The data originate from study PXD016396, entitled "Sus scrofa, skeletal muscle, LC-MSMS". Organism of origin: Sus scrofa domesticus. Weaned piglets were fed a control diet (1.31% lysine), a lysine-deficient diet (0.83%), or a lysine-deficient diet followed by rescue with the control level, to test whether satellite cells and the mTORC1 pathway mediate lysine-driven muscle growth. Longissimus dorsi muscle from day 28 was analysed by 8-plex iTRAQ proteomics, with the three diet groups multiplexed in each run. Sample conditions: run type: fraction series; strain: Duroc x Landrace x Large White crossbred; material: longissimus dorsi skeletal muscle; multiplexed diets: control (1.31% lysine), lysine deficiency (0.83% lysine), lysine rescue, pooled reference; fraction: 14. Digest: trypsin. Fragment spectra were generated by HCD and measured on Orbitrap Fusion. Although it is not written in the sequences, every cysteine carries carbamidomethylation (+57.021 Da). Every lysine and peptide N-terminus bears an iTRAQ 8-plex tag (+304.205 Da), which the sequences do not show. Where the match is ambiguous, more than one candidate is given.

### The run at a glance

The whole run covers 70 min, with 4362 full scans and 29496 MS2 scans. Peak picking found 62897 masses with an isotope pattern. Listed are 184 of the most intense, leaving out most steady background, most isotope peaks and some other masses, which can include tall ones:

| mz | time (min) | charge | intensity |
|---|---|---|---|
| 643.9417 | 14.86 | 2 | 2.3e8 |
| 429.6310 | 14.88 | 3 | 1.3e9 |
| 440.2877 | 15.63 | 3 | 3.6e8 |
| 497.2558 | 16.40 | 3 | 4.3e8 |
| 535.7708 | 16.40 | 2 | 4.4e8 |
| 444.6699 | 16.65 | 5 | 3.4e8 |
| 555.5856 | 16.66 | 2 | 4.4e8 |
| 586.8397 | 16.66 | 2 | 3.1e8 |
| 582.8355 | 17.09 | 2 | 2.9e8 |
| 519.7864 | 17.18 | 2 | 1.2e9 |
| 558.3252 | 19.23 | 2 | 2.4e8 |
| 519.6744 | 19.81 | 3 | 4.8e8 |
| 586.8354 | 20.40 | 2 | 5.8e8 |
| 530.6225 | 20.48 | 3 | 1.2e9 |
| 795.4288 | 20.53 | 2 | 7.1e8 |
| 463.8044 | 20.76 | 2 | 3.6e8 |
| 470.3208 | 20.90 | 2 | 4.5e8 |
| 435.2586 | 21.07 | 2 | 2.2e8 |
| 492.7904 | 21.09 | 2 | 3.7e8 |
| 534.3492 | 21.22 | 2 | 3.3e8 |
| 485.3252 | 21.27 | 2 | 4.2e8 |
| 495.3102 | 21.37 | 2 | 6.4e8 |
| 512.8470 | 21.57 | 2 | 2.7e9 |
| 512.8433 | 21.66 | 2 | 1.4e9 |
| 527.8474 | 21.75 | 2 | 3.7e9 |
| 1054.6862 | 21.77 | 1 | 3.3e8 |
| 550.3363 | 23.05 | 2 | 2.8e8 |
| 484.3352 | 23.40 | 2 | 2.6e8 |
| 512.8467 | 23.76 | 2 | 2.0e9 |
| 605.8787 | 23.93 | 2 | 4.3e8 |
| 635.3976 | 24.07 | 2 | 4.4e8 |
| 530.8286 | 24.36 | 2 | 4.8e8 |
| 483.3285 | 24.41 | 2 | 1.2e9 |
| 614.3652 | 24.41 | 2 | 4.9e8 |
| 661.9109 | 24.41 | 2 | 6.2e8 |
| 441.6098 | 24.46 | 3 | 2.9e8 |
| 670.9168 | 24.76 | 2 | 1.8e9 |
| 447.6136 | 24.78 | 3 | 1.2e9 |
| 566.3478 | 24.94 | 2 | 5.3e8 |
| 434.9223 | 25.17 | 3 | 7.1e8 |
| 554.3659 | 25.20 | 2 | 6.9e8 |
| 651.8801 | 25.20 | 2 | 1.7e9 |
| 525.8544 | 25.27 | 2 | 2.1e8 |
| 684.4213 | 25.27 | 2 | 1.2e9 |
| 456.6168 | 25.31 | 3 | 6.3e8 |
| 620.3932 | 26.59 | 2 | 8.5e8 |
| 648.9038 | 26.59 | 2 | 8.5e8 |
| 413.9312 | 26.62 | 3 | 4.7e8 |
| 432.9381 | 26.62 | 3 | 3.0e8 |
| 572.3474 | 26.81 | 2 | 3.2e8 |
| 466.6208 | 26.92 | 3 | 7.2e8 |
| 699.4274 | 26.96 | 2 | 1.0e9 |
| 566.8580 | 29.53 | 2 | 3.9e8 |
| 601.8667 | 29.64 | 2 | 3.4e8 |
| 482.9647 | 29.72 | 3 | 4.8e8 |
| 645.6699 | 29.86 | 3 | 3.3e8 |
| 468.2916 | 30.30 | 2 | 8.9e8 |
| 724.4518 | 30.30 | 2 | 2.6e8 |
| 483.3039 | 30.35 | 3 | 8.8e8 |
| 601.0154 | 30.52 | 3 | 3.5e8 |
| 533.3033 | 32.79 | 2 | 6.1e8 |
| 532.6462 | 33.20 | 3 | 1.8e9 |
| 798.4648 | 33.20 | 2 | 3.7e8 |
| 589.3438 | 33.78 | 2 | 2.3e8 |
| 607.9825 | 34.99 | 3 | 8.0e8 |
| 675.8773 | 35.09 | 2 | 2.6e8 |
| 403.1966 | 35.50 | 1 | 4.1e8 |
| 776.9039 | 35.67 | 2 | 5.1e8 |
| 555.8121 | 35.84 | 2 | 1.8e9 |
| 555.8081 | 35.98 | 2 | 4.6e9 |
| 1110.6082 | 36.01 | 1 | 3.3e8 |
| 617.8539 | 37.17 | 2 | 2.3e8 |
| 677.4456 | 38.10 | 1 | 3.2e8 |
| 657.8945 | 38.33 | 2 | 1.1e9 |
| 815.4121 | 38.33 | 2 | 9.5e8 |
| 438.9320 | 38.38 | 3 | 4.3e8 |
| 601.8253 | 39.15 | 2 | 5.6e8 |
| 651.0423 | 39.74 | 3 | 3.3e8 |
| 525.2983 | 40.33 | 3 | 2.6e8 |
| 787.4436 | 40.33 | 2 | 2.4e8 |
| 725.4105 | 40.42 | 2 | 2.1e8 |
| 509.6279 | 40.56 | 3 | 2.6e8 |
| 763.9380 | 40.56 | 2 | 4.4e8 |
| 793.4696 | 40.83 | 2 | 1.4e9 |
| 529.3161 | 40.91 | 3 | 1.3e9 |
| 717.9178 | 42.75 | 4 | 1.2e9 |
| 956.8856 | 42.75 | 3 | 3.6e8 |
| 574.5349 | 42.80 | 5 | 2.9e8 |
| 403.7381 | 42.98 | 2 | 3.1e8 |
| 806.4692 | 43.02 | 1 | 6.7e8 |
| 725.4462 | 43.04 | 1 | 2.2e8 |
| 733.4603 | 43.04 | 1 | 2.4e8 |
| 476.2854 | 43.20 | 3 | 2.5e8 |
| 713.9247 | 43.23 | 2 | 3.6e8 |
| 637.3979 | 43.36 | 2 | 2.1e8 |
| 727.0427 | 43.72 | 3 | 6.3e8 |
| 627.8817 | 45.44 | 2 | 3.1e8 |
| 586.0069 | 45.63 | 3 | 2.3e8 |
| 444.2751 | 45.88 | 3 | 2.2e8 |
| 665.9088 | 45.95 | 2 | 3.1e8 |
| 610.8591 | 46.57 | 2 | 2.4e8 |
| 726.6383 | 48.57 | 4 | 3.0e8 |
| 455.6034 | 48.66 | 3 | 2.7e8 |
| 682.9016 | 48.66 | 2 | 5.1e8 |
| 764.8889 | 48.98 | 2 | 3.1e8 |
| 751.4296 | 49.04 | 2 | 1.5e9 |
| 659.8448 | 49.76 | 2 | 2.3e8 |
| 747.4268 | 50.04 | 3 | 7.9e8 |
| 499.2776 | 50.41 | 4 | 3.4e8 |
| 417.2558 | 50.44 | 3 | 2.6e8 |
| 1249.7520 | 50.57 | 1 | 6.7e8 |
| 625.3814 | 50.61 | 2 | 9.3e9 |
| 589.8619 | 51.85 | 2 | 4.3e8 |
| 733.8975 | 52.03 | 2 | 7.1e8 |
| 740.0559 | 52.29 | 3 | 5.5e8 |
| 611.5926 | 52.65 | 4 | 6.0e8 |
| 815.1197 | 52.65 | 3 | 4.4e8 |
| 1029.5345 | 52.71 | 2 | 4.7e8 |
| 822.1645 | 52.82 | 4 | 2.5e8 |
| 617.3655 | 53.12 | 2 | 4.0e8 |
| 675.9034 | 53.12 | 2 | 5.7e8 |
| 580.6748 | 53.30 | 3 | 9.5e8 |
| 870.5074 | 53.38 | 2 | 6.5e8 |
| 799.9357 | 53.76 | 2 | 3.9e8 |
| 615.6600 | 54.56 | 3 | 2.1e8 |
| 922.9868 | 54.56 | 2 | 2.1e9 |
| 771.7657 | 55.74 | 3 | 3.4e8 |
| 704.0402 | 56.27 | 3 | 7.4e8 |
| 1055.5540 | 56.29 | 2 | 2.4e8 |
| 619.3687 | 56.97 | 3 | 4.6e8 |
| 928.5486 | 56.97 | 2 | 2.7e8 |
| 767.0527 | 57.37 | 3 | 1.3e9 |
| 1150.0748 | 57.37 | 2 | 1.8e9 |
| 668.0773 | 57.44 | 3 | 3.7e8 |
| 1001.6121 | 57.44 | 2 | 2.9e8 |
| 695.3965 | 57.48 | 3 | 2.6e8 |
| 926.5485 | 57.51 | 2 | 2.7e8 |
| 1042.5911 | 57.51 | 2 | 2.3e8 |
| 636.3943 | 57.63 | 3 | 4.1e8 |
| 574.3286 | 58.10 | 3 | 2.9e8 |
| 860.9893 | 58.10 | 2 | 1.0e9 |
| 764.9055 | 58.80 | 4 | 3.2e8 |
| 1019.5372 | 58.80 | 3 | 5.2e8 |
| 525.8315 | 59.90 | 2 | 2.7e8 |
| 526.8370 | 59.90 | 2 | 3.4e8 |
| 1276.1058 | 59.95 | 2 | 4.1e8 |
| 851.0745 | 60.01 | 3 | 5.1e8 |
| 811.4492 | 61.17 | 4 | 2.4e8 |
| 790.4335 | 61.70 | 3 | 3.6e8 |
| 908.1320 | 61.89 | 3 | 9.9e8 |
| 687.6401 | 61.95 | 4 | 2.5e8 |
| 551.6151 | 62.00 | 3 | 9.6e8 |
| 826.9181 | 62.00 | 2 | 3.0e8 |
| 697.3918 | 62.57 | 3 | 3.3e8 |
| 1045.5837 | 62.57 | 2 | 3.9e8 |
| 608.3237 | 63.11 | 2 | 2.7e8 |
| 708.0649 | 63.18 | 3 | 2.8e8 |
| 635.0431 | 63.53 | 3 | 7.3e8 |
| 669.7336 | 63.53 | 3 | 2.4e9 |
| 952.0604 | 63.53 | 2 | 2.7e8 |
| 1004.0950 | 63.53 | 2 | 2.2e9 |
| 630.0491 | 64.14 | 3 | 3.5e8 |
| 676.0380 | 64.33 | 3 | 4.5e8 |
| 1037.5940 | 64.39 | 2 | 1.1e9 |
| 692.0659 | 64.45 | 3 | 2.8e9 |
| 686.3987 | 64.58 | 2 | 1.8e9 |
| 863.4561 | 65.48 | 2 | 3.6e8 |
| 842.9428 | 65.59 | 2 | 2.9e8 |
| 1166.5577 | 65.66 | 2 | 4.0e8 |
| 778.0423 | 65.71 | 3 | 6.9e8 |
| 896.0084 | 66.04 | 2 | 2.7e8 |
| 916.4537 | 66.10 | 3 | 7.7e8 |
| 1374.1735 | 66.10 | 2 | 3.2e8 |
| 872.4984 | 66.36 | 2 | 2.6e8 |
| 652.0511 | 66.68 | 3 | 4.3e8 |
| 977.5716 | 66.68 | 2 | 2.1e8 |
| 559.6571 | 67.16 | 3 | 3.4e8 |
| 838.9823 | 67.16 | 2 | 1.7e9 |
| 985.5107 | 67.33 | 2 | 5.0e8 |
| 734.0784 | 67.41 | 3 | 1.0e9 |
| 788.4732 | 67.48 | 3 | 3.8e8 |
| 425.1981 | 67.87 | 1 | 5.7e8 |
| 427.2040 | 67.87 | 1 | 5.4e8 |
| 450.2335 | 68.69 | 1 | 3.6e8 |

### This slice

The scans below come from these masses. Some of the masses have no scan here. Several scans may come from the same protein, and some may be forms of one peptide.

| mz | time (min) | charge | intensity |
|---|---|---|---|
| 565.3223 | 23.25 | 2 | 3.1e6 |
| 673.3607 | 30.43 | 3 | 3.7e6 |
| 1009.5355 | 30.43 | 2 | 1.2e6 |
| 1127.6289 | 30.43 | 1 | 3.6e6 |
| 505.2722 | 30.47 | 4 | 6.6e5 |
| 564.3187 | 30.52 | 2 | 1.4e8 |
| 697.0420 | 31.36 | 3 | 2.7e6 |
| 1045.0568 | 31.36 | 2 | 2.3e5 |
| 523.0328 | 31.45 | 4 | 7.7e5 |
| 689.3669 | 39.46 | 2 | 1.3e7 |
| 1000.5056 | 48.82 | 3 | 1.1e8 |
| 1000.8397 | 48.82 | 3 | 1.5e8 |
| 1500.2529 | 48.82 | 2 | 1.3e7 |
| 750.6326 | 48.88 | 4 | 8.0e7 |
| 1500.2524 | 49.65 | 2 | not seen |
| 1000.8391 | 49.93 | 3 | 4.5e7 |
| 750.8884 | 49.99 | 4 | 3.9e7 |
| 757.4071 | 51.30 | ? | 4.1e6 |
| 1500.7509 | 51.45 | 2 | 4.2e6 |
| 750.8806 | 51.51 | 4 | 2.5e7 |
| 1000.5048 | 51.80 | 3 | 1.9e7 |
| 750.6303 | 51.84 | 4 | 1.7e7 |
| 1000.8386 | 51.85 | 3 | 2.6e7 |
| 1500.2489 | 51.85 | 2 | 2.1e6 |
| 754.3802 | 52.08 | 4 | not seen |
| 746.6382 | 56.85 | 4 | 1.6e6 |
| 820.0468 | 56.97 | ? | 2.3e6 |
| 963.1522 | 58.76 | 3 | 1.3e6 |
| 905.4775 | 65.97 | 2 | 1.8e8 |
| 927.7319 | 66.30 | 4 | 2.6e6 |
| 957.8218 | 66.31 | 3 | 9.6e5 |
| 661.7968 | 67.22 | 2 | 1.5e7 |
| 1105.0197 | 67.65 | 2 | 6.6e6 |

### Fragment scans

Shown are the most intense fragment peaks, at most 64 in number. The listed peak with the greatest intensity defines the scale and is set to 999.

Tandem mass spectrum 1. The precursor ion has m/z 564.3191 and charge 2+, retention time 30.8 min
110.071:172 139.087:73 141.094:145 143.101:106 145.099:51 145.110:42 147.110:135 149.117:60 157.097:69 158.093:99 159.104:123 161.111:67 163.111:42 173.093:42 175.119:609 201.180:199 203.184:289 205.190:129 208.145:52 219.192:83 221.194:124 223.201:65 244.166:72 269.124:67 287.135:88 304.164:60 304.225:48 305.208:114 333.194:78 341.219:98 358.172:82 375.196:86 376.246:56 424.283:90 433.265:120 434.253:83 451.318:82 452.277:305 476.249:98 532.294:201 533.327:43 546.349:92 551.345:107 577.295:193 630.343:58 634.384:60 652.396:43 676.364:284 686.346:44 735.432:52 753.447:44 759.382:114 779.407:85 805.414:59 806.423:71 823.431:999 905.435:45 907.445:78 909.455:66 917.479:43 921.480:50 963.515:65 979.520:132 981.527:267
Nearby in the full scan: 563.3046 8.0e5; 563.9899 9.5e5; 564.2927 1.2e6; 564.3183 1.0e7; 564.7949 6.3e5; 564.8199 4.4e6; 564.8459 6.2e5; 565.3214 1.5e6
Possible identities:
#1 FVTTAER	almost certain, 99%
From: Actin, alpha skeletal muscle (ACTA1, P68137)
Assigned peaks:
* 158.093 = y1-NH3
* 175.119 = y1
* 287.135 = y2-NH3
* 304.164 = y2
* 358.172 = y3-NH3
* 375.196 = y3
* 424.283 = a1
* 452.277 = b1
* 476.249 = y4
* 551.345 = b2
* 577.295 = y5
* 634.384 = b3-H2O
* 652.396 = b3
* 676.364 = y6
* 735.432 = b4-H2O
* 753.447 = b4

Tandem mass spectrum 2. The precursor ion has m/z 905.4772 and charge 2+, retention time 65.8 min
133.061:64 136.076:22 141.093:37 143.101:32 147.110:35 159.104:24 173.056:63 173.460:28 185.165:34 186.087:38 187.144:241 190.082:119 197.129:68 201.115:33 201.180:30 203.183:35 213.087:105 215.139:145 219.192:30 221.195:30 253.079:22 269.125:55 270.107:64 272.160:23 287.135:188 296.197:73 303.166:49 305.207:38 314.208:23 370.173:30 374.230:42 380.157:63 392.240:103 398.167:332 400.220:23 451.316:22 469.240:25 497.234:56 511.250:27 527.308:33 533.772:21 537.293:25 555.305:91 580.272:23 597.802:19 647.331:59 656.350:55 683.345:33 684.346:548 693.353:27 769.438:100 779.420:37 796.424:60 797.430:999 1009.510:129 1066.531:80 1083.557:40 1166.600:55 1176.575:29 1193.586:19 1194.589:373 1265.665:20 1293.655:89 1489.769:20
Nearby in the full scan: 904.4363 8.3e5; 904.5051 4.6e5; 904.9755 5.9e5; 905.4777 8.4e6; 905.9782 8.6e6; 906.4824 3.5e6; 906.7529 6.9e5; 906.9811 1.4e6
Possible identities:
#1 SYELPDGQVITIGN	almost certain, 99%
From: Actin, alpha skeletal muscle (ACTA1, P68137) (or a close relative)
Assigned peaks:
* 133.061 = y1
* 136.076 = imm Y
* 173.056 = y2-NH3
* 186.087 = internal-GQ
* 187.144 = internal-IT-CO
* 190.082 = y2
* 197.129 = internal-IT-H2O
* 213.087 = internal-PD
* 215.139 = internal-IT
* 270.107 = internal-PDG
* 272.160 = internal-TIG
* 296.197 = internal-VIT-H2O
* 303.166 = y3
* 314.208 = internal-VIT
* 392.240 = b1
* 398.167 = internal-PDGQ
* 497.234 = internal-PDGQV
* 527.308 = a2
* 537.293 = b2-H2O
* 555.305 = b2
* 656.350 = a3
* 684.346 = b3
* 769.438 = a4
* 779.420 = b4-H2O
* 797.430 = b4
* 1009.510 = b6
* 1066.531 = b7
* 1166.600 = a8
* 1176.575 = b8-H2O
* 1194.589 = b8
* 1265.665 = a9
* 1293.655 = b9
* 1489.769 = b11-H2O

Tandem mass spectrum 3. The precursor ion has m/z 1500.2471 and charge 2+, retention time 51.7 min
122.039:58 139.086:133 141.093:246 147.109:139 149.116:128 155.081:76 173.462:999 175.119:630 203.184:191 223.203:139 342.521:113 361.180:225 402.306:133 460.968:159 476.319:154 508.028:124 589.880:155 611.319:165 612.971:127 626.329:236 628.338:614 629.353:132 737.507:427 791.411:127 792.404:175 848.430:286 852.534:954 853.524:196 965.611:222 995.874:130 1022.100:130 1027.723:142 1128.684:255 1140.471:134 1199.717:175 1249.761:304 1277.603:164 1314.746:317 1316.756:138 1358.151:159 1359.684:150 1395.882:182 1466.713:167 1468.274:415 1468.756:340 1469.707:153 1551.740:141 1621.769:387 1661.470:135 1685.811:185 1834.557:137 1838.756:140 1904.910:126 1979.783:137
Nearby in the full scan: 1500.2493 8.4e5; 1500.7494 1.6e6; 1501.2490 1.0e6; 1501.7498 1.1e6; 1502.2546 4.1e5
Possible identities:
#1 KDLYAN[Deamidated]NVM[Oxidation]SGGTTMYPGIADR	more likely than not, 80%
From: Actin, alpha skeletal muscle (ACTA1, P68137), if the peptide is right
Assigned peaks:
* 175.119 = y1
* 361.180 = y3
* 611.319 = y6-NH3
* 628.338 = y6
* 737.507 = b1
* 791.411 = y7
* 852.534 = b2
* 965.611 = b3
* 1128.684 = b4
* 1199.717 = b5
* 1314.746 = b6

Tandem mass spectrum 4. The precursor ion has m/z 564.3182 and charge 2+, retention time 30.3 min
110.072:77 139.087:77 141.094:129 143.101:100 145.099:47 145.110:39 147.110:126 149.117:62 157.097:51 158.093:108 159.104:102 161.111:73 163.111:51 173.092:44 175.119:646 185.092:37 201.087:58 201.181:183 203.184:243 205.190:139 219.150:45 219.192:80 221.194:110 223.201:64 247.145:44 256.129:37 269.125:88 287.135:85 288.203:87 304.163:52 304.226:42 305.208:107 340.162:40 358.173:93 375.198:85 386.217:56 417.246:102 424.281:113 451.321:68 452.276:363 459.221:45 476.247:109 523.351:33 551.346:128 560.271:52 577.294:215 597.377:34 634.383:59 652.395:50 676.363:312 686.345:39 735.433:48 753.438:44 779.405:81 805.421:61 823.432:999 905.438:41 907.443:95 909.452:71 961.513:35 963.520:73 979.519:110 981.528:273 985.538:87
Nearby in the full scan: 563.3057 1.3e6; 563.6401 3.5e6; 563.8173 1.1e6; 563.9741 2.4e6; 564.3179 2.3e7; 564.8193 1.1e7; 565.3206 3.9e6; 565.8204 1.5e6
Same precursor as scan 1 and at about the same time. Recurring here: scan 1's b3, b4, y1, y2, y3, y4, y5 and y6.
Possible identities:
#1 FVTTAER	almost certain, 99%
From: Actin, alpha skeletal muscle (ACTA1, P68137)
Assigned peaks:
* 158.093 = y1-NH3
* 175.119 = y1
* 287.135 = y2-NH3
* 304.163 = y2
* 358.173 = y3-NH3
* 375.198 = y3
* 424.281 = a1
* 452.276 = b1
* 459.221 = y4-NH3
* 476.247 = y4
* 523.351 = a2
* 551.346 = b2
* 560.271 = y5-NH3
* 577.294 = y5
* 634.383 = b3-H2O
* 652.395 = b3
* 676.363 = y6
* 735.433 = b4-H2O
* 753.438 = b4

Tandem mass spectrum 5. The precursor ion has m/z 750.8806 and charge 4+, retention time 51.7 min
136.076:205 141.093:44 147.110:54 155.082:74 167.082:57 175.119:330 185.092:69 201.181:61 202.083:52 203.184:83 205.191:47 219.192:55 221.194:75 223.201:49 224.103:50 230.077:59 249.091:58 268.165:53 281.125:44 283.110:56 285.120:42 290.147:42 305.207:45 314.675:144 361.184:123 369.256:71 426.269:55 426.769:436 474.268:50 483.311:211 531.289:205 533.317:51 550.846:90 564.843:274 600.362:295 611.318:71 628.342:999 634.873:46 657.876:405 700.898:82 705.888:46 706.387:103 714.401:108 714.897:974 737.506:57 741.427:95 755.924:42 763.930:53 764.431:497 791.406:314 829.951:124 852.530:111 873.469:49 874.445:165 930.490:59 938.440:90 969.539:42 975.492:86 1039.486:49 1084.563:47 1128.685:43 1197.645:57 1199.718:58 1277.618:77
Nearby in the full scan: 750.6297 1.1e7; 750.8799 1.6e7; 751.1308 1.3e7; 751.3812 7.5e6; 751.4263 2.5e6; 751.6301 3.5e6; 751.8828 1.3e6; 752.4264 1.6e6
Possible identities:
#1 KDLYAN[Deamidated]NVMSGGTTM[Oxidation]YPGIADR via the M+1 peak	highly likely, 85%
#2 KDLYANN[Deamidated]VMSGGTTM[Oxidation]YPGIADR via the M+1 peak	less likely, 5%
From: Actin, alpha skeletal muscle (ACTA1, P68137)
Assigned peaks, assuming the first:
* 136.076 = imm Y
* 155.082 = internal-PG
* 175.119 = y1
* 202.083 = internal-SGG
* 230.077 = internal-N[Deamidated]N
* 249.091 = internal-TM[Oxidation]
* 268.165 = internal-PGI
* 290.147 = y2
* 314.675 = y6²⁺
* 361.184 = y3
* 369.256 = b1²⁺
* 426.769 = b2²⁺
* 474.268 = y4
* 483.311 = b3²⁺
* 531.289 = y5
* 564.843 = b4²⁺
* 600.362 = b5²⁺
* 611.318 = y6-NH3
* 628.342 = y6
* 657.876 = b6²⁺
* 705.888 = b7-H2O²⁺
* 706.387 = b7-NH3²⁺
* 714.897 = b7²⁺
* 737.506 = b1
* 755.924 = b8-NH3²⁺
* 764.431 = b8²⁺
* 791.406 = y7
* 829.951 = b9²⁺
* 852.530 = b2
* 873.469 = b10²⁺
* 930.490 = b12²⁺
* 938.440 = y8
* 975.492 = y9-CH4SO
* 1039.486 = y9
* 1128.685 = b4
* 1199.718 = b5

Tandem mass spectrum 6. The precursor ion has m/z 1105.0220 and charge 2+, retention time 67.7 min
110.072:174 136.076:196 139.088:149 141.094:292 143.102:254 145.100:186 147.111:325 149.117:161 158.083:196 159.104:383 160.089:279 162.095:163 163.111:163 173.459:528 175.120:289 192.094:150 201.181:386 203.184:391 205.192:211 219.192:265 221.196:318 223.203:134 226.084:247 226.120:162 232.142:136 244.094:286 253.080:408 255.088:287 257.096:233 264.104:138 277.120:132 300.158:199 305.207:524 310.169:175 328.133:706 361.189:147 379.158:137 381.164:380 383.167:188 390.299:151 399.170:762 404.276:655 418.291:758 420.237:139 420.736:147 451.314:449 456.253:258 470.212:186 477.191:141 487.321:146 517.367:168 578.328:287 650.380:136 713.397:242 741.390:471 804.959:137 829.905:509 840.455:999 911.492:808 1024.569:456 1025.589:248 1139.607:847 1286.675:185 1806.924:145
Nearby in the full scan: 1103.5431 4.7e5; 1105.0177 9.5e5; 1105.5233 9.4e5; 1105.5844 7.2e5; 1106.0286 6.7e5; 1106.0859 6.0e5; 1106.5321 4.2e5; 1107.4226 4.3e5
Possible identities:
#1 LCYVALDFENEMATAAS	almost certain, 99%
From: Actin, alpha skeletal muscle (ACTA1, P68137)
Assigned peaks:
* 136.076 = imm Y
* 390.299 = a1
* 418.291 = b1
* 578.328 = b2
* 713.397 = a3
* 741.390 = b3
* 840.455 = b4
* 911.492 = b5
* 1024.569 = b6
* 1139.607 = b7
* 1286.675 = b8

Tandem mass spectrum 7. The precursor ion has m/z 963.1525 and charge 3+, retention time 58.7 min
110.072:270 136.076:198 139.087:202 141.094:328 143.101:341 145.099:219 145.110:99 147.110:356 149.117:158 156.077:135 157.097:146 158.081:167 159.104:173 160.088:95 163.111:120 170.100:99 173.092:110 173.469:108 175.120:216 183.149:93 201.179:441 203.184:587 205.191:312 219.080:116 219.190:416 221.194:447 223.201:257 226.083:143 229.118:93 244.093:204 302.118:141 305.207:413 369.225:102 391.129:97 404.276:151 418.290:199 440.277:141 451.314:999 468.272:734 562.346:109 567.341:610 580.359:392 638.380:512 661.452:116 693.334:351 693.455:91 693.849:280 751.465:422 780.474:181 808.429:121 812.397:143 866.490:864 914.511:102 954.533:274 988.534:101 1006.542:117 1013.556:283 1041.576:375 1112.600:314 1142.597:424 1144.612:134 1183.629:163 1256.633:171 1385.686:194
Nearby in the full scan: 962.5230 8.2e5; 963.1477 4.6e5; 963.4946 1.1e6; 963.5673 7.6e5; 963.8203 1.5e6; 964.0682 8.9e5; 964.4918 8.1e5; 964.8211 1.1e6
Possible identities:
#1 YVALDFENEM[Oxidation]ATAASSSSLEK	almost certain, 99%
From: Actin, alpha skeletal muscle (ACTA1, P68137)
Assigned peaks:
* 136.076 = imm Y
* 173.092 = internal-AT
* 219.080 = internal-M[Oxidation]A
* 226.083 = internal-EN-H2O
* 229.118 = internal-LD
* 244.093 = internal-EN
* 391.129 = internal-NEM[Oxidation]
* 440.277 = a1
* 451.314 = y1
* 468.272 = b1
* 562.346 = y2-H2O
* 567.341 = b2
* 580.359 = y2
* 638.380 = b3
* 693.455 = y3
* 751.465 = b4
* 780.474 = y4
* 866.490 = b5
* 954.533 = y6
* 1013.556 = b6
* 1041.576 = y7
* 1112.600 = y8
* 1142.597 = b7
* 1183.629 = y9
* 1256.633 = b8
* 1385.686 = b9

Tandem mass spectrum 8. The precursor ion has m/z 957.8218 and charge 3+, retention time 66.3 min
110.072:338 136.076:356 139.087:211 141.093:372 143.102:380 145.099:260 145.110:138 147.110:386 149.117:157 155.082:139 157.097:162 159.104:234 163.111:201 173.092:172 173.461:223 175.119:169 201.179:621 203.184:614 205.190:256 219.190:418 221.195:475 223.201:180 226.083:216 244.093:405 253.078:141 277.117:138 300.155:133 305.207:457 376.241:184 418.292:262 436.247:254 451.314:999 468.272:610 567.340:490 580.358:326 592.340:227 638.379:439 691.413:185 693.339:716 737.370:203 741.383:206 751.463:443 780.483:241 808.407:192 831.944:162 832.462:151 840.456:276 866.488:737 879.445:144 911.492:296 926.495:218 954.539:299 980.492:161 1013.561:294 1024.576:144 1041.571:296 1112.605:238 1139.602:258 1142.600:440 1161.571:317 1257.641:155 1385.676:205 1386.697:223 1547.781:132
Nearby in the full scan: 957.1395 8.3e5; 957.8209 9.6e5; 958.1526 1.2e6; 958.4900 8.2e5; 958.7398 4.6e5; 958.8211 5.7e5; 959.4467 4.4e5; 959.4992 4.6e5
Against scan 7, this peptide measures about 15.99 Da lighter. Recurring here: scan 7's b7, b9, y1, y2, y4, y6, y7 and y8.
Possible identities:
#1 YVALDFENEMATAASSSSLEK	almost certain, 99%
From: Actin, alpha skeletal muscle (ACTA1, P68137)
Assigned peaks:
* 136.076 = imm Y
* 300.155 = internal-ALD
* 451.314 = y1
* 468.272 = b1
* 567.340 = b2
* 580.358 = y2
* 638.379 = b3
* 751.463 = b4
* 780.483 = y4
* 808.407 = y13²⁺
* 866.488 = b5
* 954.539 = y6
* 1013.561 = b6
* 1041.571 = y7
* 1112.605 = y8
* 1142.600 = b7
* 1385.676 = b9

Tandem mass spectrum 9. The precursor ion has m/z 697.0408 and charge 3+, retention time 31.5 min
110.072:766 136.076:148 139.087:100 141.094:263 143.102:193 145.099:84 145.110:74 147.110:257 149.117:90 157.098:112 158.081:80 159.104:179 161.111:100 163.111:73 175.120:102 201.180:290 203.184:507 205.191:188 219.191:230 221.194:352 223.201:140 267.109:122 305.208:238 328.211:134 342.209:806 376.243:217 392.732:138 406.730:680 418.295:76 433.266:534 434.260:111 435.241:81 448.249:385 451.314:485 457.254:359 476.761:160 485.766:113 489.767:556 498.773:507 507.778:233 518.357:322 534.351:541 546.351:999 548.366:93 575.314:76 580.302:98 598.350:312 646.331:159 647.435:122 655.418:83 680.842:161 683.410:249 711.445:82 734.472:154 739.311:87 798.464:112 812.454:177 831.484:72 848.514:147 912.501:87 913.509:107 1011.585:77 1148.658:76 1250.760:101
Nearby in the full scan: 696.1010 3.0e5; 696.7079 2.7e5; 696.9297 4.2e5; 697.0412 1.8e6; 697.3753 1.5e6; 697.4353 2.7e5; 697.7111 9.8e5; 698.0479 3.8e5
Possible identities:
#1 AGIHETTYNSIM[Oxidation]K	almost certain, 99%
From: Actin, alpha skeletal muscle (ACTA1, P68137)
Assigned peaks:
* 110.072 = imm H
* 136.076 = imm Y
* 267.109 = internal-HE
* 342.209 = b4²⁺
* 376.243 = b1
* 406.730 = b5²⁺
* 433.266 = b2
* 448.249 = b6-H2O²⁺
* 451.314 = y1
* 457.254 = b6²⁺
* 498.773 = b7-H2O²⁺
* 507.778 = b7²⁺
* 518.357 = a3
* 534.351 = y2-CH4SO
* 546.351 = b3
* 580.302 = b8-H2O²⁺
* 598.350 = y2
* 646.331 = b9²⁺
* 647.435 = y3-CH4SO
* 655.418 = a4
* 680.842 = b10-H2O²⁺
* 683.410 = b4
* 711.445 = y3
* 734.472 = y4-CH4SO
* 798.464 = y4
* 812.454 = b5
* 848.514 = y5-CH4SO
* 912.501 = y5
* 913.509 = b6

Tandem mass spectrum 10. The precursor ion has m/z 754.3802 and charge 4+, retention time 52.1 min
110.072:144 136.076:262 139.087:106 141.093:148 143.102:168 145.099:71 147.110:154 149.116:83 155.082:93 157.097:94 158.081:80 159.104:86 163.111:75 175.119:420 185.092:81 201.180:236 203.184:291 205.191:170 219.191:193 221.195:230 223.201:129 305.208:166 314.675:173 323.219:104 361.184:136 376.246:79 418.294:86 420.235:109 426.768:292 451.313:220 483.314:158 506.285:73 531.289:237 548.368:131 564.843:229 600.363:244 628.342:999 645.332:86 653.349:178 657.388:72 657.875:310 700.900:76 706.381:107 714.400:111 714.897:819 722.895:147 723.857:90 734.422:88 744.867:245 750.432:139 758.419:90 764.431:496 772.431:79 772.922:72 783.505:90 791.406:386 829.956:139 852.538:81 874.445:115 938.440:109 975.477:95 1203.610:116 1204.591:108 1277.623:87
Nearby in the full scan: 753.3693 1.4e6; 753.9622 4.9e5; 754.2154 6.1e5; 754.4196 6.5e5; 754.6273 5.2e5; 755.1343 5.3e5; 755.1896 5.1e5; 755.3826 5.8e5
Possible identities:
#1 KDLYANNVM[Oxidation]SGGTTM[Oxidation]YPGIADR	almost certain, 99%
From: Actin, alpha skeletal muscle (ACTA1, P68137)
Assigned peaks:
* 136.076 = imm Y
* 175.119 = y1
* 314.675 = y6²⁺
* 361.184 = y3
* 426.768 = b2²⁺
* 483.314 = b3²⁺
* 531.289 = y5
* 564.843 = b4²⁺
* 600.363 = b5²⁺
* 628.342 = y6
* 657.388 = b6²⁺
* 714.400 = b7²⁺
* 791.406 = y7
* 852.538 = b2
* 874.445 = y8-CH4SO
* 938.440 = y8

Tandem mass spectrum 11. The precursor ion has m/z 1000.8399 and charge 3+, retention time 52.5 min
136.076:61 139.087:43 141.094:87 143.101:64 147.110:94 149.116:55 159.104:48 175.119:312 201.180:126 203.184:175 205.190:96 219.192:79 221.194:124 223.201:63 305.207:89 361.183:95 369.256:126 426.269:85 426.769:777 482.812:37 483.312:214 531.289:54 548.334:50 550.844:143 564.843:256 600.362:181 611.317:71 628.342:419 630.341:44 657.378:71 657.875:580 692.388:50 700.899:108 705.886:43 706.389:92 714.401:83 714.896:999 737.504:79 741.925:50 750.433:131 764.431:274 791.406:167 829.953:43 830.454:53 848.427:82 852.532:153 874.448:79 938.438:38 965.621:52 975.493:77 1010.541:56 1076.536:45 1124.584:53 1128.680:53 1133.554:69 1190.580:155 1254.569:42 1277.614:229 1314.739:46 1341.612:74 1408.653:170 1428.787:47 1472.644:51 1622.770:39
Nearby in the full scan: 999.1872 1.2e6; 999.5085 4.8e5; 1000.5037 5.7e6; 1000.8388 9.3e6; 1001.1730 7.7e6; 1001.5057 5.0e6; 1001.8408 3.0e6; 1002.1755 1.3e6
Possible identities:
#1 KDLYAN[Deamidated]NVMSGGTTM[Oxidation]YPGIADR via the M+1 peak	highly likely, 85%
From: Actin, alpha skeletal muscle (ACTA1, P68137)
Assigned peaks:
* 136.076 = imm Y
* 175.119 = y1
* 361.183 = y3
* 369.256 = b1²⁺
* 426.769 = b2²⁺
* 483.312 = b3²⁺
* 531.289 = y5
* 564.843 = b4²⁺
* 600.362 = b5²⁺
* 611.317 = y6-NH3
* 628.342 = y6
* 657.875 = b6²⁺
* 705.886 = b7-H2O²⁺
* 706.389 = b7-NH3²⁺
* 714.896 = b7²⁺
* 737.504 = b1
* 764.431 = b8²⁺
* 791.406 = y7
* 829.953 = b9²⁺
* 830.454 = b9²⁺ 13C
* 852.532 = b2
* 938.438 = y8
* 965.621 = b3
* 1076.536 = y10-CH4SO
* 1128.680 = b4
* 1133.554 = y11-CH4SO
* 1190.580 = y12-CH4SO
* 1254.569 = y12
* 1277.614 = y13-CH4SO
* 1314.739 = b6
* 1341.612 = y13
* 1408.653 = y14-CH4SO
* 1428.787 = b7
* 1472.644 = y14

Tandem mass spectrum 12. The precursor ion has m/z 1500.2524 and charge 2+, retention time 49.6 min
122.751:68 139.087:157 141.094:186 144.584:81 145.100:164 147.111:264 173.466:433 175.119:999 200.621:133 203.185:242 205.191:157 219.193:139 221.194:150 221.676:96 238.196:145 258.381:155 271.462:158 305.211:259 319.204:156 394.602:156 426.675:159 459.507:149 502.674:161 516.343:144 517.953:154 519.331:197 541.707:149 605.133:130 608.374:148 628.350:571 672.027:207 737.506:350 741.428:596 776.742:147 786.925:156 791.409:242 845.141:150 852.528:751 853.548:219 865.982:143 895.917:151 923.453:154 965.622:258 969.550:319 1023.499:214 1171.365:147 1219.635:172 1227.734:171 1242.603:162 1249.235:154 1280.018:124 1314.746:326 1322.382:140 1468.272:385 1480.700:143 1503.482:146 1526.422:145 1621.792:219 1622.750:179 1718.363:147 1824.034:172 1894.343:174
Against scan 10, this peptide measures about 15.00 Da lighter. The peaks in common include scan 10's b2, y1, y6 and y7.
Possible identities:
#1 KDLYAN[Deamidated]NVM[Oxidation]SGGTTMYPGIADR	more likely than not, 65%
#2 KDLYANNVM[Oxidation]SGGTTMYPGIADR via the M+1 peak	less likely, 10%
A deamidated peptide is hard to tell from a heavier isotope of the unmodified one.
From: Actin, alpha skeletal muscle (ACTA1, P68137), if the peptide is right
Assigned peaks, assuming the first:
* 175.119 = y1
* 305.211 = whole tag
* 628.350 = y6
* 737.506 = b1
* 791.409 = y7
* 852.528 = b2
* 965.622 = b3
* 1023.499 = y9
* 1314.746 = b6

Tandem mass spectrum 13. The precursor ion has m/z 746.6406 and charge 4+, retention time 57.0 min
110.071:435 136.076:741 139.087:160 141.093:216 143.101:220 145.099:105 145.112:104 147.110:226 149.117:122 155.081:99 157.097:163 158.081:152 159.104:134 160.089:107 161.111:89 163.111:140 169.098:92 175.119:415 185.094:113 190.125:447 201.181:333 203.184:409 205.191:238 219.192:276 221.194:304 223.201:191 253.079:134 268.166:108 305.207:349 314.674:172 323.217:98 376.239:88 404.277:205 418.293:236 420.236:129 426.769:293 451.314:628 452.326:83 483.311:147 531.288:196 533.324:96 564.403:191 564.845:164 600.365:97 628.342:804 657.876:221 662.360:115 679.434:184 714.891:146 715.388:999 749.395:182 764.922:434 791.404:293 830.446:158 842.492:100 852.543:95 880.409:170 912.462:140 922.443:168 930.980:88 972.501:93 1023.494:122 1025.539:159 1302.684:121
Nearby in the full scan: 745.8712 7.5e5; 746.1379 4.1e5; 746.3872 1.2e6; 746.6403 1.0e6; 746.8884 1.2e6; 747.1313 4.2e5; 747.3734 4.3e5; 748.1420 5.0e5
Against scan 10, the neutral mass is about 30.96 Da lighter. The peaks in common include scan 10's b3²⁺, b4²⁺, b5²⁺, y1, y5, y6, y6²⁺ and y7.
Possible identities:
#1 KDLYAN[Deamidated]NVMSGGTTMYPGIADR	more likely than not, 65%
#2 KDLYANNVMSGGTTMYPGIADR via the M+1 peak	less likely, 15%
#3 KDLYANN[Deamidated]VMSGGTTMYPGIADR	less likely, 10%
A deamidated peptide is hard to tell from a heavier isotope of the unmodified one.
From: Actin, alpha skeletal muscle (ACTA1, P68137)
Assigned peaks, assuming the first:
* 136.076 = imm Y
* 175.119 = y1
* 268.166 = internal-PGI
* 314.674 = y6²⁺
* 426.769 = b2²⁺
* 483.311 = b3²⁺
* 531.288 = y5
* 564.845 = b4²⁺
* 600.365 = b5²⁺
* 628.342 = y6
* 657.876 = b6²⁺
* 714.891 = b7²⁺
* 791.404 = y7
* 852.543 = b2
* 922.443 = y8
* 972.501 = b13-NH3²⁺
* 1023.494 = y9

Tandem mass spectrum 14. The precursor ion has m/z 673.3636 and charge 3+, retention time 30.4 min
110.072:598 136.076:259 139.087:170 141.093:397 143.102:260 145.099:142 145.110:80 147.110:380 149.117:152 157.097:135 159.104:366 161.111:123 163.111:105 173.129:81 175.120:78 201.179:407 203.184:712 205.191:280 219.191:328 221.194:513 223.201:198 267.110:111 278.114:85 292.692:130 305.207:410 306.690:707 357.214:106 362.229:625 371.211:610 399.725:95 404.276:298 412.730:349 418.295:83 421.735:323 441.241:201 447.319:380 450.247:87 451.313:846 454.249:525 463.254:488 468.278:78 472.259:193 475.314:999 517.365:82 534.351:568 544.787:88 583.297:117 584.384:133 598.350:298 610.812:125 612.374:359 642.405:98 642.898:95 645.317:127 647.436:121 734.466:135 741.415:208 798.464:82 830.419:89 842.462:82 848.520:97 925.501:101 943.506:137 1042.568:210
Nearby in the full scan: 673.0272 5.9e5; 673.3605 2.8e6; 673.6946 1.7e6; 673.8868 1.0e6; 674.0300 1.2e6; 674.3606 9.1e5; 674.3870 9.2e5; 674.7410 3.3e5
Compared with scan 9, this peptide measures about 71.03 Da lighter. Recurring here: scan 9's y1, y2 and y4. Shifted by that mass, divided by the ion's charge: scan 9's b2 to 362.229 (b1 here), b3 to 475.314 (b2 here), b4 to 612.374 (b3 here), b4²⁺ to 306.690 (b3²⁺ here), b5 to 741.415 (b4 here).
Possible identities:
#1 GIHETTYNSIM[Oxidation]K	almost certain, 99%
From: Actin, alpha skeletal muscle (ACTA1, P68137)
Assigned peaks:
* 110.072 = imm H
* 136.076 = imm Y
* 278.114 = internal-YN
* 306.690 = b3²⁺
* 362.229 = b1
* 371.211 = b4²⁺
* 412.730 = b5-H2O²⁺
* 421.735 = b5²⁺
* 447.319 = a2
* 451.313 = y1
* 463.254 = b6-H2O²⁺
* 472.259 = b6²⁺
* 475.314 = b2
* 534.351 = y2-CH4SO
* 544.787 = b7-H2O²⁺
* 584.384 = a3
* 598.350 = y2
* 610.812 = b8²⁺
* 612.374 = b3
* 645.317 = b9-H2O²⁺
* 647.436 = y3-CH4SO
* 734.466 = y4-CH4SO
* 741.415 = b4
* 798.464 = y4
* 842.462 = b5
* 925.501 = b6-H2O
* 943.506 = b6

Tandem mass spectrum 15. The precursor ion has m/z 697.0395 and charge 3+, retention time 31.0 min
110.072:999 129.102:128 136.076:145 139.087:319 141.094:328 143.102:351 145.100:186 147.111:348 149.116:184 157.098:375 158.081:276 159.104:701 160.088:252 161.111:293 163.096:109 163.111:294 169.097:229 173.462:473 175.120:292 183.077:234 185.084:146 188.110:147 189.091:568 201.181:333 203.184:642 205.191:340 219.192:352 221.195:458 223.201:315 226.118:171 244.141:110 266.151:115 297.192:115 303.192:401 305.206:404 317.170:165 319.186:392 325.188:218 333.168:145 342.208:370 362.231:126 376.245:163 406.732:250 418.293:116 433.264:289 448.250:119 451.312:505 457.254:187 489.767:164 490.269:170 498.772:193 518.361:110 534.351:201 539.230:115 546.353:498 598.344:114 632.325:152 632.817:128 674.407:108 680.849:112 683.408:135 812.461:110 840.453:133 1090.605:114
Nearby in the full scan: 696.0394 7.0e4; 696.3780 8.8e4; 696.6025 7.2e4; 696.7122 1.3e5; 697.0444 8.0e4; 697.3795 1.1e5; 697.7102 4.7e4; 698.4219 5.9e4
The same precursor as scan 9. Recurring here: scan 9's b3, b4, b4²⁺, b5, b5²⁺, b6²⁺, y1 and y2.
Possible identities:
#1 AGIHETTYNSIM[Oxidation]K	almost certain, 99%
From: Actin, alpha skeletal muscle (ACTA1, P68137)
Assigned peaks:
* 110.072 = imm H
* 136.076 = imm Y
* 342.208 = b4²⁺
* 376.245 = b1
* 406.732 = b5²⁺
* 433.264 = b2
* 448.250 = b6-H2O²⁺
* 451.312 = y1
* 457.254 = b6²⁺
* 498.772 = b7-H2O²⁺
* 518.361 = a3
* 534.351 = y2-CH4SO
* 546.353 = b3
* 598.344 = y2
* 680.849 = b10-H2O²⁺
* 683.408 = b4
* 812.461 = b5

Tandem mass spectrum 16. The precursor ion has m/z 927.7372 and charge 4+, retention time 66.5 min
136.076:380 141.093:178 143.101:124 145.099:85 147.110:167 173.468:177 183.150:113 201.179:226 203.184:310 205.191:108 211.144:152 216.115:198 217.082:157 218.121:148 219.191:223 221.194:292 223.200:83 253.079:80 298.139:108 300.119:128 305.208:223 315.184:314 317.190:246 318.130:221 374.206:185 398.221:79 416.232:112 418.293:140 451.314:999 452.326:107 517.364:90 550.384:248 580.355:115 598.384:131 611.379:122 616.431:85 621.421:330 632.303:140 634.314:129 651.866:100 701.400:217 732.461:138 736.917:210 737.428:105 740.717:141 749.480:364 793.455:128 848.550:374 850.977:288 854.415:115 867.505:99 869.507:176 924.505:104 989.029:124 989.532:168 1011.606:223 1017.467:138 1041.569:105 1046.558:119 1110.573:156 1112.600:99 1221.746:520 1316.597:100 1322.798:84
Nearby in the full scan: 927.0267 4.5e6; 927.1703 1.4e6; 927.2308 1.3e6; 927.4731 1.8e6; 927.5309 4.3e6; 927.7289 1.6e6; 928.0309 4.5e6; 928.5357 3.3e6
Possible identities:
#1 EKLCYVALDFENEMATAASSSSLEK via the M+2 peak	almost certain, 98%
From: Actin, alpha skeletal muscle (ACTA1, P68137)
Assigned peaks:
* 136.076 = imm Y
* 451.314 = y1
* 580.355 = y2
* 651.866 = b5²⁺
* 701.400 = b6²⁺
* 736.917 = b7²⁺
* 793.455 = b8²⁺
* 848.550 = b2-H2O
* 850.977 = b9²⁺
* 867.505 = y5
* 924.505 = b10²⁺
* 989.029 = b11²⁺
* 989.532 = b11²⁺ 13C
* 1041.569 = y7
* 1110.573 = b13²⁺
* 1112.600 = y8

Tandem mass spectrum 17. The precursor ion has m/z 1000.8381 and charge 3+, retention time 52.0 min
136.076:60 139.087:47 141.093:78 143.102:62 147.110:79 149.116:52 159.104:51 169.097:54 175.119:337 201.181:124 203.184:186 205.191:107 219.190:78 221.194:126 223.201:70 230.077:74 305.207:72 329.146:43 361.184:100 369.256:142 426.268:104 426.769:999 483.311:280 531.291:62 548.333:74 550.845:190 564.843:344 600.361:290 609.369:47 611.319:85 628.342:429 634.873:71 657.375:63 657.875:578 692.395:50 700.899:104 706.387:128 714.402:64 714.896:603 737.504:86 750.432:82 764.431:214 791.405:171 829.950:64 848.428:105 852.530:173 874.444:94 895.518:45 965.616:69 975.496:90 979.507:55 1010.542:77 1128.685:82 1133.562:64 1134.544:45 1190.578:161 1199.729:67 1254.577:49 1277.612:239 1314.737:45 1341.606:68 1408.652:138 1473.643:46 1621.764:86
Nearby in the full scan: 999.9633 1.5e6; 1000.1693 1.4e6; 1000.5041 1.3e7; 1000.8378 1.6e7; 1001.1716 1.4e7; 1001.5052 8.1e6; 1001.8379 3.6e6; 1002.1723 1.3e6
Possible identities:
#1 KDLYAN[Deamidated]NVMSGGTTM[Oxidation]YPGIADR via the M+1 peak	highly likely, 85%
From: Actin, alpha skeletal muscle (ACTA1, P68137)
Assigned peaks:
* 136.076 = imm Y
* 175.119 = y1
* 230.077 = internal-N[Deamidated]N
* 329.146 = internal-N[Deamidated]NV
* 361.184 = y3
* 369.256 = b1²⁺
* 426.769 = b2²⁺
* 483.311 = b3²⁺
* 531.291 = y5
* 564.843 = b4²⁺
* 600.361 = b5²⁺
* 611.319 = y6-NH3
* 628.342 = y6
* 657.875 = b6²⁺
* 706.387 = b7-NH3²⁺
* 714.896 = b7²⁺
* 737.504 = b1
* 764.431 = b8²⁺
* 791.405 = y7
* 829.950 = b9²⁺
* 852.530 = b2
* 965.616 = b3
* 1128.685 = b4
* 1190.578 = y12-CH4SO
* 1199.729 = b5
* 1254.577 = y12
* 1277.612 = y13-CH4SO
* 1314.737 = b6
* 1341.606 = y13
* 1408.652 = y14-CH4SO
* 1621.764 = y16-CH4SO

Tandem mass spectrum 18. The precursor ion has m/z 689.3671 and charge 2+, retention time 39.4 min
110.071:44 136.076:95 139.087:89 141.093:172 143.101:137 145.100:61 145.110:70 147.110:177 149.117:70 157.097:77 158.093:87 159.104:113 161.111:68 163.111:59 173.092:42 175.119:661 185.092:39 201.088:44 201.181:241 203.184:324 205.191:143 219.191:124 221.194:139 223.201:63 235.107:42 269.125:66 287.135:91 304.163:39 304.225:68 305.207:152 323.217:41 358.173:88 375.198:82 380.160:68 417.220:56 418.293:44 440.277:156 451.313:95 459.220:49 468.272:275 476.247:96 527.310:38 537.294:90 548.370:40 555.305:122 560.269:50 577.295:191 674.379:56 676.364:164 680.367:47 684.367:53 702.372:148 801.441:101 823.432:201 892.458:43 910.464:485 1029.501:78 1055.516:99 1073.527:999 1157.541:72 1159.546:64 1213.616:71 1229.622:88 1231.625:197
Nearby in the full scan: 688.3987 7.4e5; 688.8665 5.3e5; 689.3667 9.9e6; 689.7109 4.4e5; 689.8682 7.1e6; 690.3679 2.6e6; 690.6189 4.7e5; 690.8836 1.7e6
Against scan 1, this peptide measures about 250.10 Da heavier. The peaks in common include scan 1's y1, y2, y3, y4, y5 and y6. Moved by the same mass: scan 1's b1 to 702.372 (b3 here), b2 to 801.441 (b4 here).
Possible identities:
#1 YSFVTTAER	almost certain, 99%
From: Actin, alpha skeletal muscle (ACTA1, P68137)
Assigned peaks:
* 136.076 = imm Y
* 158.093 = y1-NH3
* 173.092 = internal-TA
* 175.119 = y1
* 201.088 = internal-AE
* 235.107 = internal-SF
* 287.135 = y2-NH3
* 304.163 = y2
* 358.173 = y3-NH3
* 375.198 = y3
* 440.277 = a1
* 459.220 = y4-NH3
* 468.272 = b1
* 476.247 = y4
* 527.310 = a2
* 537.294 = b2-H2O
* 555.305 = b2
* 560.269 = y5-NH3
* 577.295 = y5
* 674.379 = a3
* 676.364 = y6
* 680.367 = precursor-H2O²⁺
* 684.367 = b3-H2O
* 702.372 = b3
* 801.441 = b4
* 823.432 = y7
* 892.458 = y8-H2O
* 910.464 = y8

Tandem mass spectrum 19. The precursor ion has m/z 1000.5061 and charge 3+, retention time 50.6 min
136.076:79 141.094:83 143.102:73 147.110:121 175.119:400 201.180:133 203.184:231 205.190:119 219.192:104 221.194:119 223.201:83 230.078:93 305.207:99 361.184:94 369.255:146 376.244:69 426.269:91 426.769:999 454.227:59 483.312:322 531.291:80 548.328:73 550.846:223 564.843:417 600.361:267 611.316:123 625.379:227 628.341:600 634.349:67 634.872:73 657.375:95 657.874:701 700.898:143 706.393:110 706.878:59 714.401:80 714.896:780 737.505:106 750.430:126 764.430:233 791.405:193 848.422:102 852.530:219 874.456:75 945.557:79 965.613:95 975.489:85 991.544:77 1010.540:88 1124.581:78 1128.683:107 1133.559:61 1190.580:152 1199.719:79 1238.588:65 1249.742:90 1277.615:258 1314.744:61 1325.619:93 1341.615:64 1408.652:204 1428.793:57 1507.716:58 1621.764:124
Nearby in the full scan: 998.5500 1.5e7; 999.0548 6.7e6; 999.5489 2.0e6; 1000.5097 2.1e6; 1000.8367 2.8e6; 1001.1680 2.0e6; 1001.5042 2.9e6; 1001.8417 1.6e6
Against scan 10, the neutral mass is about 15.00 Da lighter. The peaks in common include scan 10's b3²⁺, b4²⁺, b5²⁺, y1, y3, y5, y6 and y7.
Possible identities:
#1 KDLYAN[Deamidated]NVM[Oxidation]SGGTTMYPGIADR	highly likely, 90%
#2 KDLYAN[Deamidated]NVMSGGTTM[Oxidation]YPGIADR	less likely, 10%
Same sequence; the site is what is uncertain.
From: Actin, alpha skeletal muscle (ACTA1, P68137)
Assigned peaks, assuming the first:
* 136.076 = imm Y
* 175.119 = y1
* 230.078 = internal-N[Deamidated]N
* 361.184 = y3
* 369.255 = b1²⁺
* 426.769 = b2²⁺
* 454.227 = internal-PGIAD
* 483.312 = b3²⁺
* 531.291 = y5
* 564.843 = b4²⁺
* 600.361 = b5²⁺
* 611.316 = y6-NH3
* 628.341 = y6
* 657.874 = b6²⁺
* 706.393 = b7-NH3²⁺
* 714.896 = b7²⁺
* 737.505 = b1
* 764.430 = b8²⁺
* 791.405 = y7
* 852.530 = b2
* 965.613 = b3
* 1128.683 = b4
* 1199.719 = b5
* 1238.588 = y12
* 1314.744 = b6
* 1325.619 = y13
* 1408.652 = y14-CH4SO
* 1428.793 = b7
* 1507.716 = y15-CH4SO
* 1621.764 = y16-CH4SO

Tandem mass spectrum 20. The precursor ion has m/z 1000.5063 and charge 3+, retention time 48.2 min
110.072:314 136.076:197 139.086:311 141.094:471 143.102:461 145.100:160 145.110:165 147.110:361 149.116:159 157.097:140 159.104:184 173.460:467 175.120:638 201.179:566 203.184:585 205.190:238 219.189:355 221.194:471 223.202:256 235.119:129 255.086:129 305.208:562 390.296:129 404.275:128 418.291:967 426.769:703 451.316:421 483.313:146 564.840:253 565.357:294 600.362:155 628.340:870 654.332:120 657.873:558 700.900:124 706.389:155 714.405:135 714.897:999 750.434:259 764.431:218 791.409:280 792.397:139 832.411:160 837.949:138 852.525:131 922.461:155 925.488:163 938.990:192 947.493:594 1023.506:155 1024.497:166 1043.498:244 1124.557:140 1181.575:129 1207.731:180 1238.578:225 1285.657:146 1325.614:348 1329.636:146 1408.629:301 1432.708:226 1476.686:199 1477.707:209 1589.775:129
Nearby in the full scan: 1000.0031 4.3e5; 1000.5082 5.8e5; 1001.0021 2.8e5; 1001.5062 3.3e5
Same precursor as scan 19, but 2 min earlier. Recurring here: scan 19's b6²⁺, b7²⁺, b8²⁺, y1, y6, y7, y12 and y13.
Possible identities:
#1 KDLYAN[Deamidated]NVM[Oxidation]SGGTTMYPGIADR	highly likely, 95%
From: Actin, alpha skeletal muscle (ACTA1, P68137)
Assigned peaks:
* 136.076 = imm Y
* 175.120 = y1
* 426.769 = b2²⁺
* 483.313 = b3²⁺
* 564.840 = b4²⁺
* 600.362 = b5²⁺
* 628.340 = y6
* 657.873 = b6²⁺
* 706.389 = b7-NH3²⁺
* 714.897 = b7²⁺
* 764.431 = b8²⁺
* 791.409 = y7
* 837.949 = b9²⁺
* 852.525 = b2
* 922.461 = y8
* 1023.506 = y9
* 1124.557 = y10
* 1181.575 = y11
* 1238.578 = y12
* 1325.614 = y13

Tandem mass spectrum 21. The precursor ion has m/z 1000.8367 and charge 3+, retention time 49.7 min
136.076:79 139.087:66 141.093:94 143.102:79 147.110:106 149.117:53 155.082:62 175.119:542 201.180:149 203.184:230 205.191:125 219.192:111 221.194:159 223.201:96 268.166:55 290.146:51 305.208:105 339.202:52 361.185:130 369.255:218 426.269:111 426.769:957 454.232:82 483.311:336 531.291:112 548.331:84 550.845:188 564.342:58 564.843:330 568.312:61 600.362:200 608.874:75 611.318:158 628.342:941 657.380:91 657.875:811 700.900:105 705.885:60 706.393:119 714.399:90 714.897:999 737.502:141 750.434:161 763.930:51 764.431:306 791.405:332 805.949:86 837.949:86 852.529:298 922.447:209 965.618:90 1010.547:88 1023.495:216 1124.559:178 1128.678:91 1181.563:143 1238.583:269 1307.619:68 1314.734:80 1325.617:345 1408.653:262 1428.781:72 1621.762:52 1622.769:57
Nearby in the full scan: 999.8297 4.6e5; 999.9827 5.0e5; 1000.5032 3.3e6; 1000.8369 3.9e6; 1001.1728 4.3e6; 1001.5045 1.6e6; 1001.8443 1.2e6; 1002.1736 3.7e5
Possible identities:
#1 KDLYAN[Deamidated]NVM[Oxidation]SGGTTMYPGIADR via the M+1 peak	more likely than not, 80%
#2 KDLYANN[Deamidated]VM[Oxidation]SGGTTMYPGIADR via the M+1 peak	less likely, 5%
From: Actin, alpha skeletal muscle (ACTA1, P68137)
Assigned peaks, assuming the first:
* 136.076 = imm Y
* 155.082 = internal-PG
* 175.119 = y1
* 268.166 = internal-PGI
* 290.146 = y2
* 339.202 = internal-PGIA
* 361.185 = y3
* 369.255 = b1²⁺
* 426.769 = b2²⁺
* 483.311 = b3²⁺
* 531.291 = y5
* 564.843 = b4²⁺
* 600.362 = b5²⁺
* 611.318 = y6-NH3
* 628.342 = y6
* 657.875 = b6²⁺
* 705.885 = b7-H2O²⁺
* 706.393 = b7-NH3²⁺
* 714.897 = b7²⁺
* 737.502 = b1
* 764.431 = b8²⁺
* 791.405 = y7
* 837.949 = b9²⁺
* 852.529 = b2
* 922.447 = y8
* 965.618 = b3
* 1023.495 = y9
* 1124.559 = y10
* 1128.678 = b4
* 1181.563 = y11
* 1238.583 = y12
* 1307.619 = y13-H2O
* 1314.734 = b6
* 1325.617 = y13
* 1408.653 = y14-CH4SO
* 1428.781 = b7
* 1621.762 = y16-CH4SO
* 1622.769 = y16-CH4SO 13C

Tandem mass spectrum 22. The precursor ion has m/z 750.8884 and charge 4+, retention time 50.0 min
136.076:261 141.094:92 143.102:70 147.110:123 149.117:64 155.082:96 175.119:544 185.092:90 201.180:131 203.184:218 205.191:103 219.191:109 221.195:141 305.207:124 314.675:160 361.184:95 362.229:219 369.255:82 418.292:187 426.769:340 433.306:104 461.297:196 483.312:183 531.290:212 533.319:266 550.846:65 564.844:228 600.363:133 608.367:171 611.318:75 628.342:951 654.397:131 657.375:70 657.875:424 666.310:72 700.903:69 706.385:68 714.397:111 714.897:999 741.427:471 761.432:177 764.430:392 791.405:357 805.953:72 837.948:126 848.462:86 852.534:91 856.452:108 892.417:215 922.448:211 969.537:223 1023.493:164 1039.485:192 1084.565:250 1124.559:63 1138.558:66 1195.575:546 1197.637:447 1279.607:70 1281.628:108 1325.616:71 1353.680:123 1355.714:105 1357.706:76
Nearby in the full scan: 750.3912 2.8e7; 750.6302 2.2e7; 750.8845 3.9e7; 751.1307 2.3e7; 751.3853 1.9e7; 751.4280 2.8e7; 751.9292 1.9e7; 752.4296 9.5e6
Possible identities:
#1 KDLYAN[Deamidated]NVM[Oxidation]SGGTTMYPGIADR via the M+1 peak	highly likely, 85%
#2 KDLYANN[Deamidated]VM[Oxidation]SGGTTMYPGIADR via the M+1 peak	less likely, 5%
From: Actin, alpha skeletal muscle (ACTA1, P68137)
Assigned peaks, assuming the first:
* 136.076 = imm Y
* 155.082 = internal-PG
* 175.119 = y1
* 314.675 = y6²⁺
* 361.184 = y3
* 369.255 = b1²⁺
* 426.769 = b2²⁺
* 483.312 = b3²⁺
* 531.290 = y5
* 564.844 = b4²⁺
* 600.363 = b5²⁺
* 611.318 = y6-NH3
* 628.342 = y6
* 657.875 = b6²⁺
* 706.385 = b7-NH3²⁺
* 714.897 = b7²⁺
* 764.430 = b8²⁺
* 791.405 = y7
* 837.948 = b9²⁺
* 852.534 = b2
* 922.448 = y8
* 1023.493 = y9
* 1124.559 = y10
* 1325.616 = y13
* 1355.714 = b20²⁺

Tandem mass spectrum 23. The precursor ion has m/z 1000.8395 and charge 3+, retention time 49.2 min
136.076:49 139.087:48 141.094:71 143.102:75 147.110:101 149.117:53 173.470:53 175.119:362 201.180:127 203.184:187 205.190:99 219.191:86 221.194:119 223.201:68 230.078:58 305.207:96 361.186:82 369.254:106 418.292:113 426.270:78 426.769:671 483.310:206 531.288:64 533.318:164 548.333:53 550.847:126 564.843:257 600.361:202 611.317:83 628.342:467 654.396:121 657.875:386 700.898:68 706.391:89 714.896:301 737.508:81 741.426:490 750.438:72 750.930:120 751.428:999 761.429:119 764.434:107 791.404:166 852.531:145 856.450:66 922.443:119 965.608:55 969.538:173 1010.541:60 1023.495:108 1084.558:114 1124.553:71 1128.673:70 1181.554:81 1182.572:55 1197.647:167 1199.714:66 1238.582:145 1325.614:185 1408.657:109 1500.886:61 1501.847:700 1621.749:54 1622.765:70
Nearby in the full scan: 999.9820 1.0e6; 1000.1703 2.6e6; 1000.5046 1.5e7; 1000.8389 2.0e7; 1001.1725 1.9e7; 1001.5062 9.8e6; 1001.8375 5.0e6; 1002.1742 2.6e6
Possible identities:
#1 KDLYAN[Deamidated]NVM[Oxidation]SGGTTMYPGIADR via the M+1 peak	highly likely, 90%
From: Actin, alpha skeletal muscle (ACTA1, P68137)
Assigned peaks:
* 136.076 = imm Y
* 175.119 = y1
* 230.078 = internal-N[Deamidated]N
* 361.186 = y3
* 369.254 = b1²⁺
* 426.769 = b2²⁺
* 483.310 = b3²⁺
* 531.288 = y5
* 564.843 = b4²⁺
* 600.361 = b5²⁺
* 611.317 = y6-NH3
* 628.342 = y6
* 657.875 = b6²⁺
* 706.391 = b7-NH3²⁺
* 714.896 = b7²⁺
* 737.508 = b1
* 764.434 = b8²⁺
* 791.404 = y7
* 852.531 = b2
* 922.443 = y8
* 965.608 = b3
* 1023.495 = y9
* 1124.553 = y10
* 1128.673 = b4
* 1181.554 = y11
* 1199.714 = b5
* 1238.582 = y12
* 1325.614 = y13
* 1621.749 = y16-CH4SO
* 1622.765 = y16-CH4SO 13C

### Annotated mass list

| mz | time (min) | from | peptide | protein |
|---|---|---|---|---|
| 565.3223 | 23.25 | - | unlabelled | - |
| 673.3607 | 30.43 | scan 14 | GIHETTYNSIM[Oxidation]K | ACTA1 |
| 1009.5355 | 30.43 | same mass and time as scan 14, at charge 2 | GIHETTYNSIM[Oxidation]K | ACTA1 |
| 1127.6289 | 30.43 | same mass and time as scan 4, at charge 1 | FVTTAER | ACTA1 |
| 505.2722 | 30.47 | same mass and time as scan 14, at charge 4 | GIHETTYNSIM[Oxidation]K | ACTA1 |
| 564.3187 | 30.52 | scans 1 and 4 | FVTTAER | ACTA1 |
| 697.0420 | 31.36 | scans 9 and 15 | AGIHETTYNSIM[Oxidation]K | ACTA1 |
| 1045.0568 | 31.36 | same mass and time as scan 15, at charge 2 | AGIHETTYNSIM[Oxidation]K | ACTA1 |
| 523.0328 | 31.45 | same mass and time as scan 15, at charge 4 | AGIHETTYNSIM[Oxidation]K | ACTA1 |
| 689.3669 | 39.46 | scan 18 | YSFVTTAER | ACTA1 |
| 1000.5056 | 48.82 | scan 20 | KDLYAN[Deamidated]NVM[Oxidation]SGGTTMYPGIADR | ACTA1 |
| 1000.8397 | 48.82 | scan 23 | KDLYAN[Deamidated]NVM[Oxidation]SGGTTMYPGIADR via the M+1 peak | ACTA1 |
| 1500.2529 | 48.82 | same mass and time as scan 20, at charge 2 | KDLYAN[Deamidated]NVM[Oxidation]SGGTTMYPGIADR | ACTA1 |
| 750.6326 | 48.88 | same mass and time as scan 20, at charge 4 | KDLYAN[Deamidated]NVM[Oxidation]SGGTTMYPGIADR | ACTA1 |
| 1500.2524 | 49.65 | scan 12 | KDLYAN[Deamidated]NVM[Oxidation]SGGTTMYPGIADR (uncertain) | ACTA1, if the peptide is right |
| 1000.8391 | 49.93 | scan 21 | KDLYAN[Deamidated]NVM[Oxidation]SGGTTMYPGIADR via the M+1 peak (uncertain) | ACTA1 |
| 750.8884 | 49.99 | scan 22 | KDLYAN[Deamidated]NVM[Oxidation]SGGTTMYPGIADR via the M+1 peak | ACTA1 |
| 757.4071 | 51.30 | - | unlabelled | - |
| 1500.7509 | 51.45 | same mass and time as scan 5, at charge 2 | KDLYAN[Deamidated]NVMSGGTTM[Oxidation]YPGIADR via the M+1 peak | ACTA1 |
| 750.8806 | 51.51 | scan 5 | KDLYAN[Deamidated]NVMSGGTTM[Oxidation]YPGIADR via the M+1 peak | ACTA1 |
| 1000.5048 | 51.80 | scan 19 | KDLYAN[Deamidated]NVM[Oxidation]SGGTTMYPGIADR (site uncertain) | ACTA1 |
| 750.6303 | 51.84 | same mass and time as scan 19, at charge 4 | KDLYAN[Deamidated]NVM[Oxidation]SGGTTMYPGIADR (site uncertain) | ACTA1 |
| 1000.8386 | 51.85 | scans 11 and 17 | KDLYAN[Deamidated]NVMSGGTTM[Oxidation]YPGIADR via the M+1 peak | ACTA1 |
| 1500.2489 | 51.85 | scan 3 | KDLYAN[Deamidated]NVM[Oxidation]SGGTTMYPGIADR (uncertain) | ACTA1, if the peptide is right |
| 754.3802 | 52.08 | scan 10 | KDLYANNVM[Oxidation]SGGTTM[Oxidation]YPGIADR | ACTA1 |
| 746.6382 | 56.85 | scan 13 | KDLYAN[Deamidated]NVMSGGTTMYPGIADR (uncertain) | ACTA1 |
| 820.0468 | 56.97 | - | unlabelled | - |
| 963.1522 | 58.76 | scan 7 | YVALDFENEM[Oxidation]ATAASSSSLEK | ACTA1 |
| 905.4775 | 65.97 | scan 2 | SYELPDGQVITIGN | ACTA1 (or a close relative) |
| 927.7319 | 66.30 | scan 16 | EKLCYVALDFENEMATAASSSSLEK via the M+2 peak | ACTA1 |
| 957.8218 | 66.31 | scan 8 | YVALDFENEMATAASSSSLEK | ACTA1 |
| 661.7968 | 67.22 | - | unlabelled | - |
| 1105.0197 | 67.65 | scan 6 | LCYVALDFENEMATAAS | ACTA1 |

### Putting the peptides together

- Scans 1, 2, 4, 5, 6, 7, 8, 9, 10, 11, 13, 14, 15, 16, 17, 18, 19, 20, 21, 22 and 23: 9 peptides of Actin, alpha skeletal muscle (ACTA1, P68137). These scans cover residues 200-208, 216-254, 274-286 and 293-314 of its 377 residues. 1 of the peptides could also come from a close relative. Scans 3 and 12 may belong here too.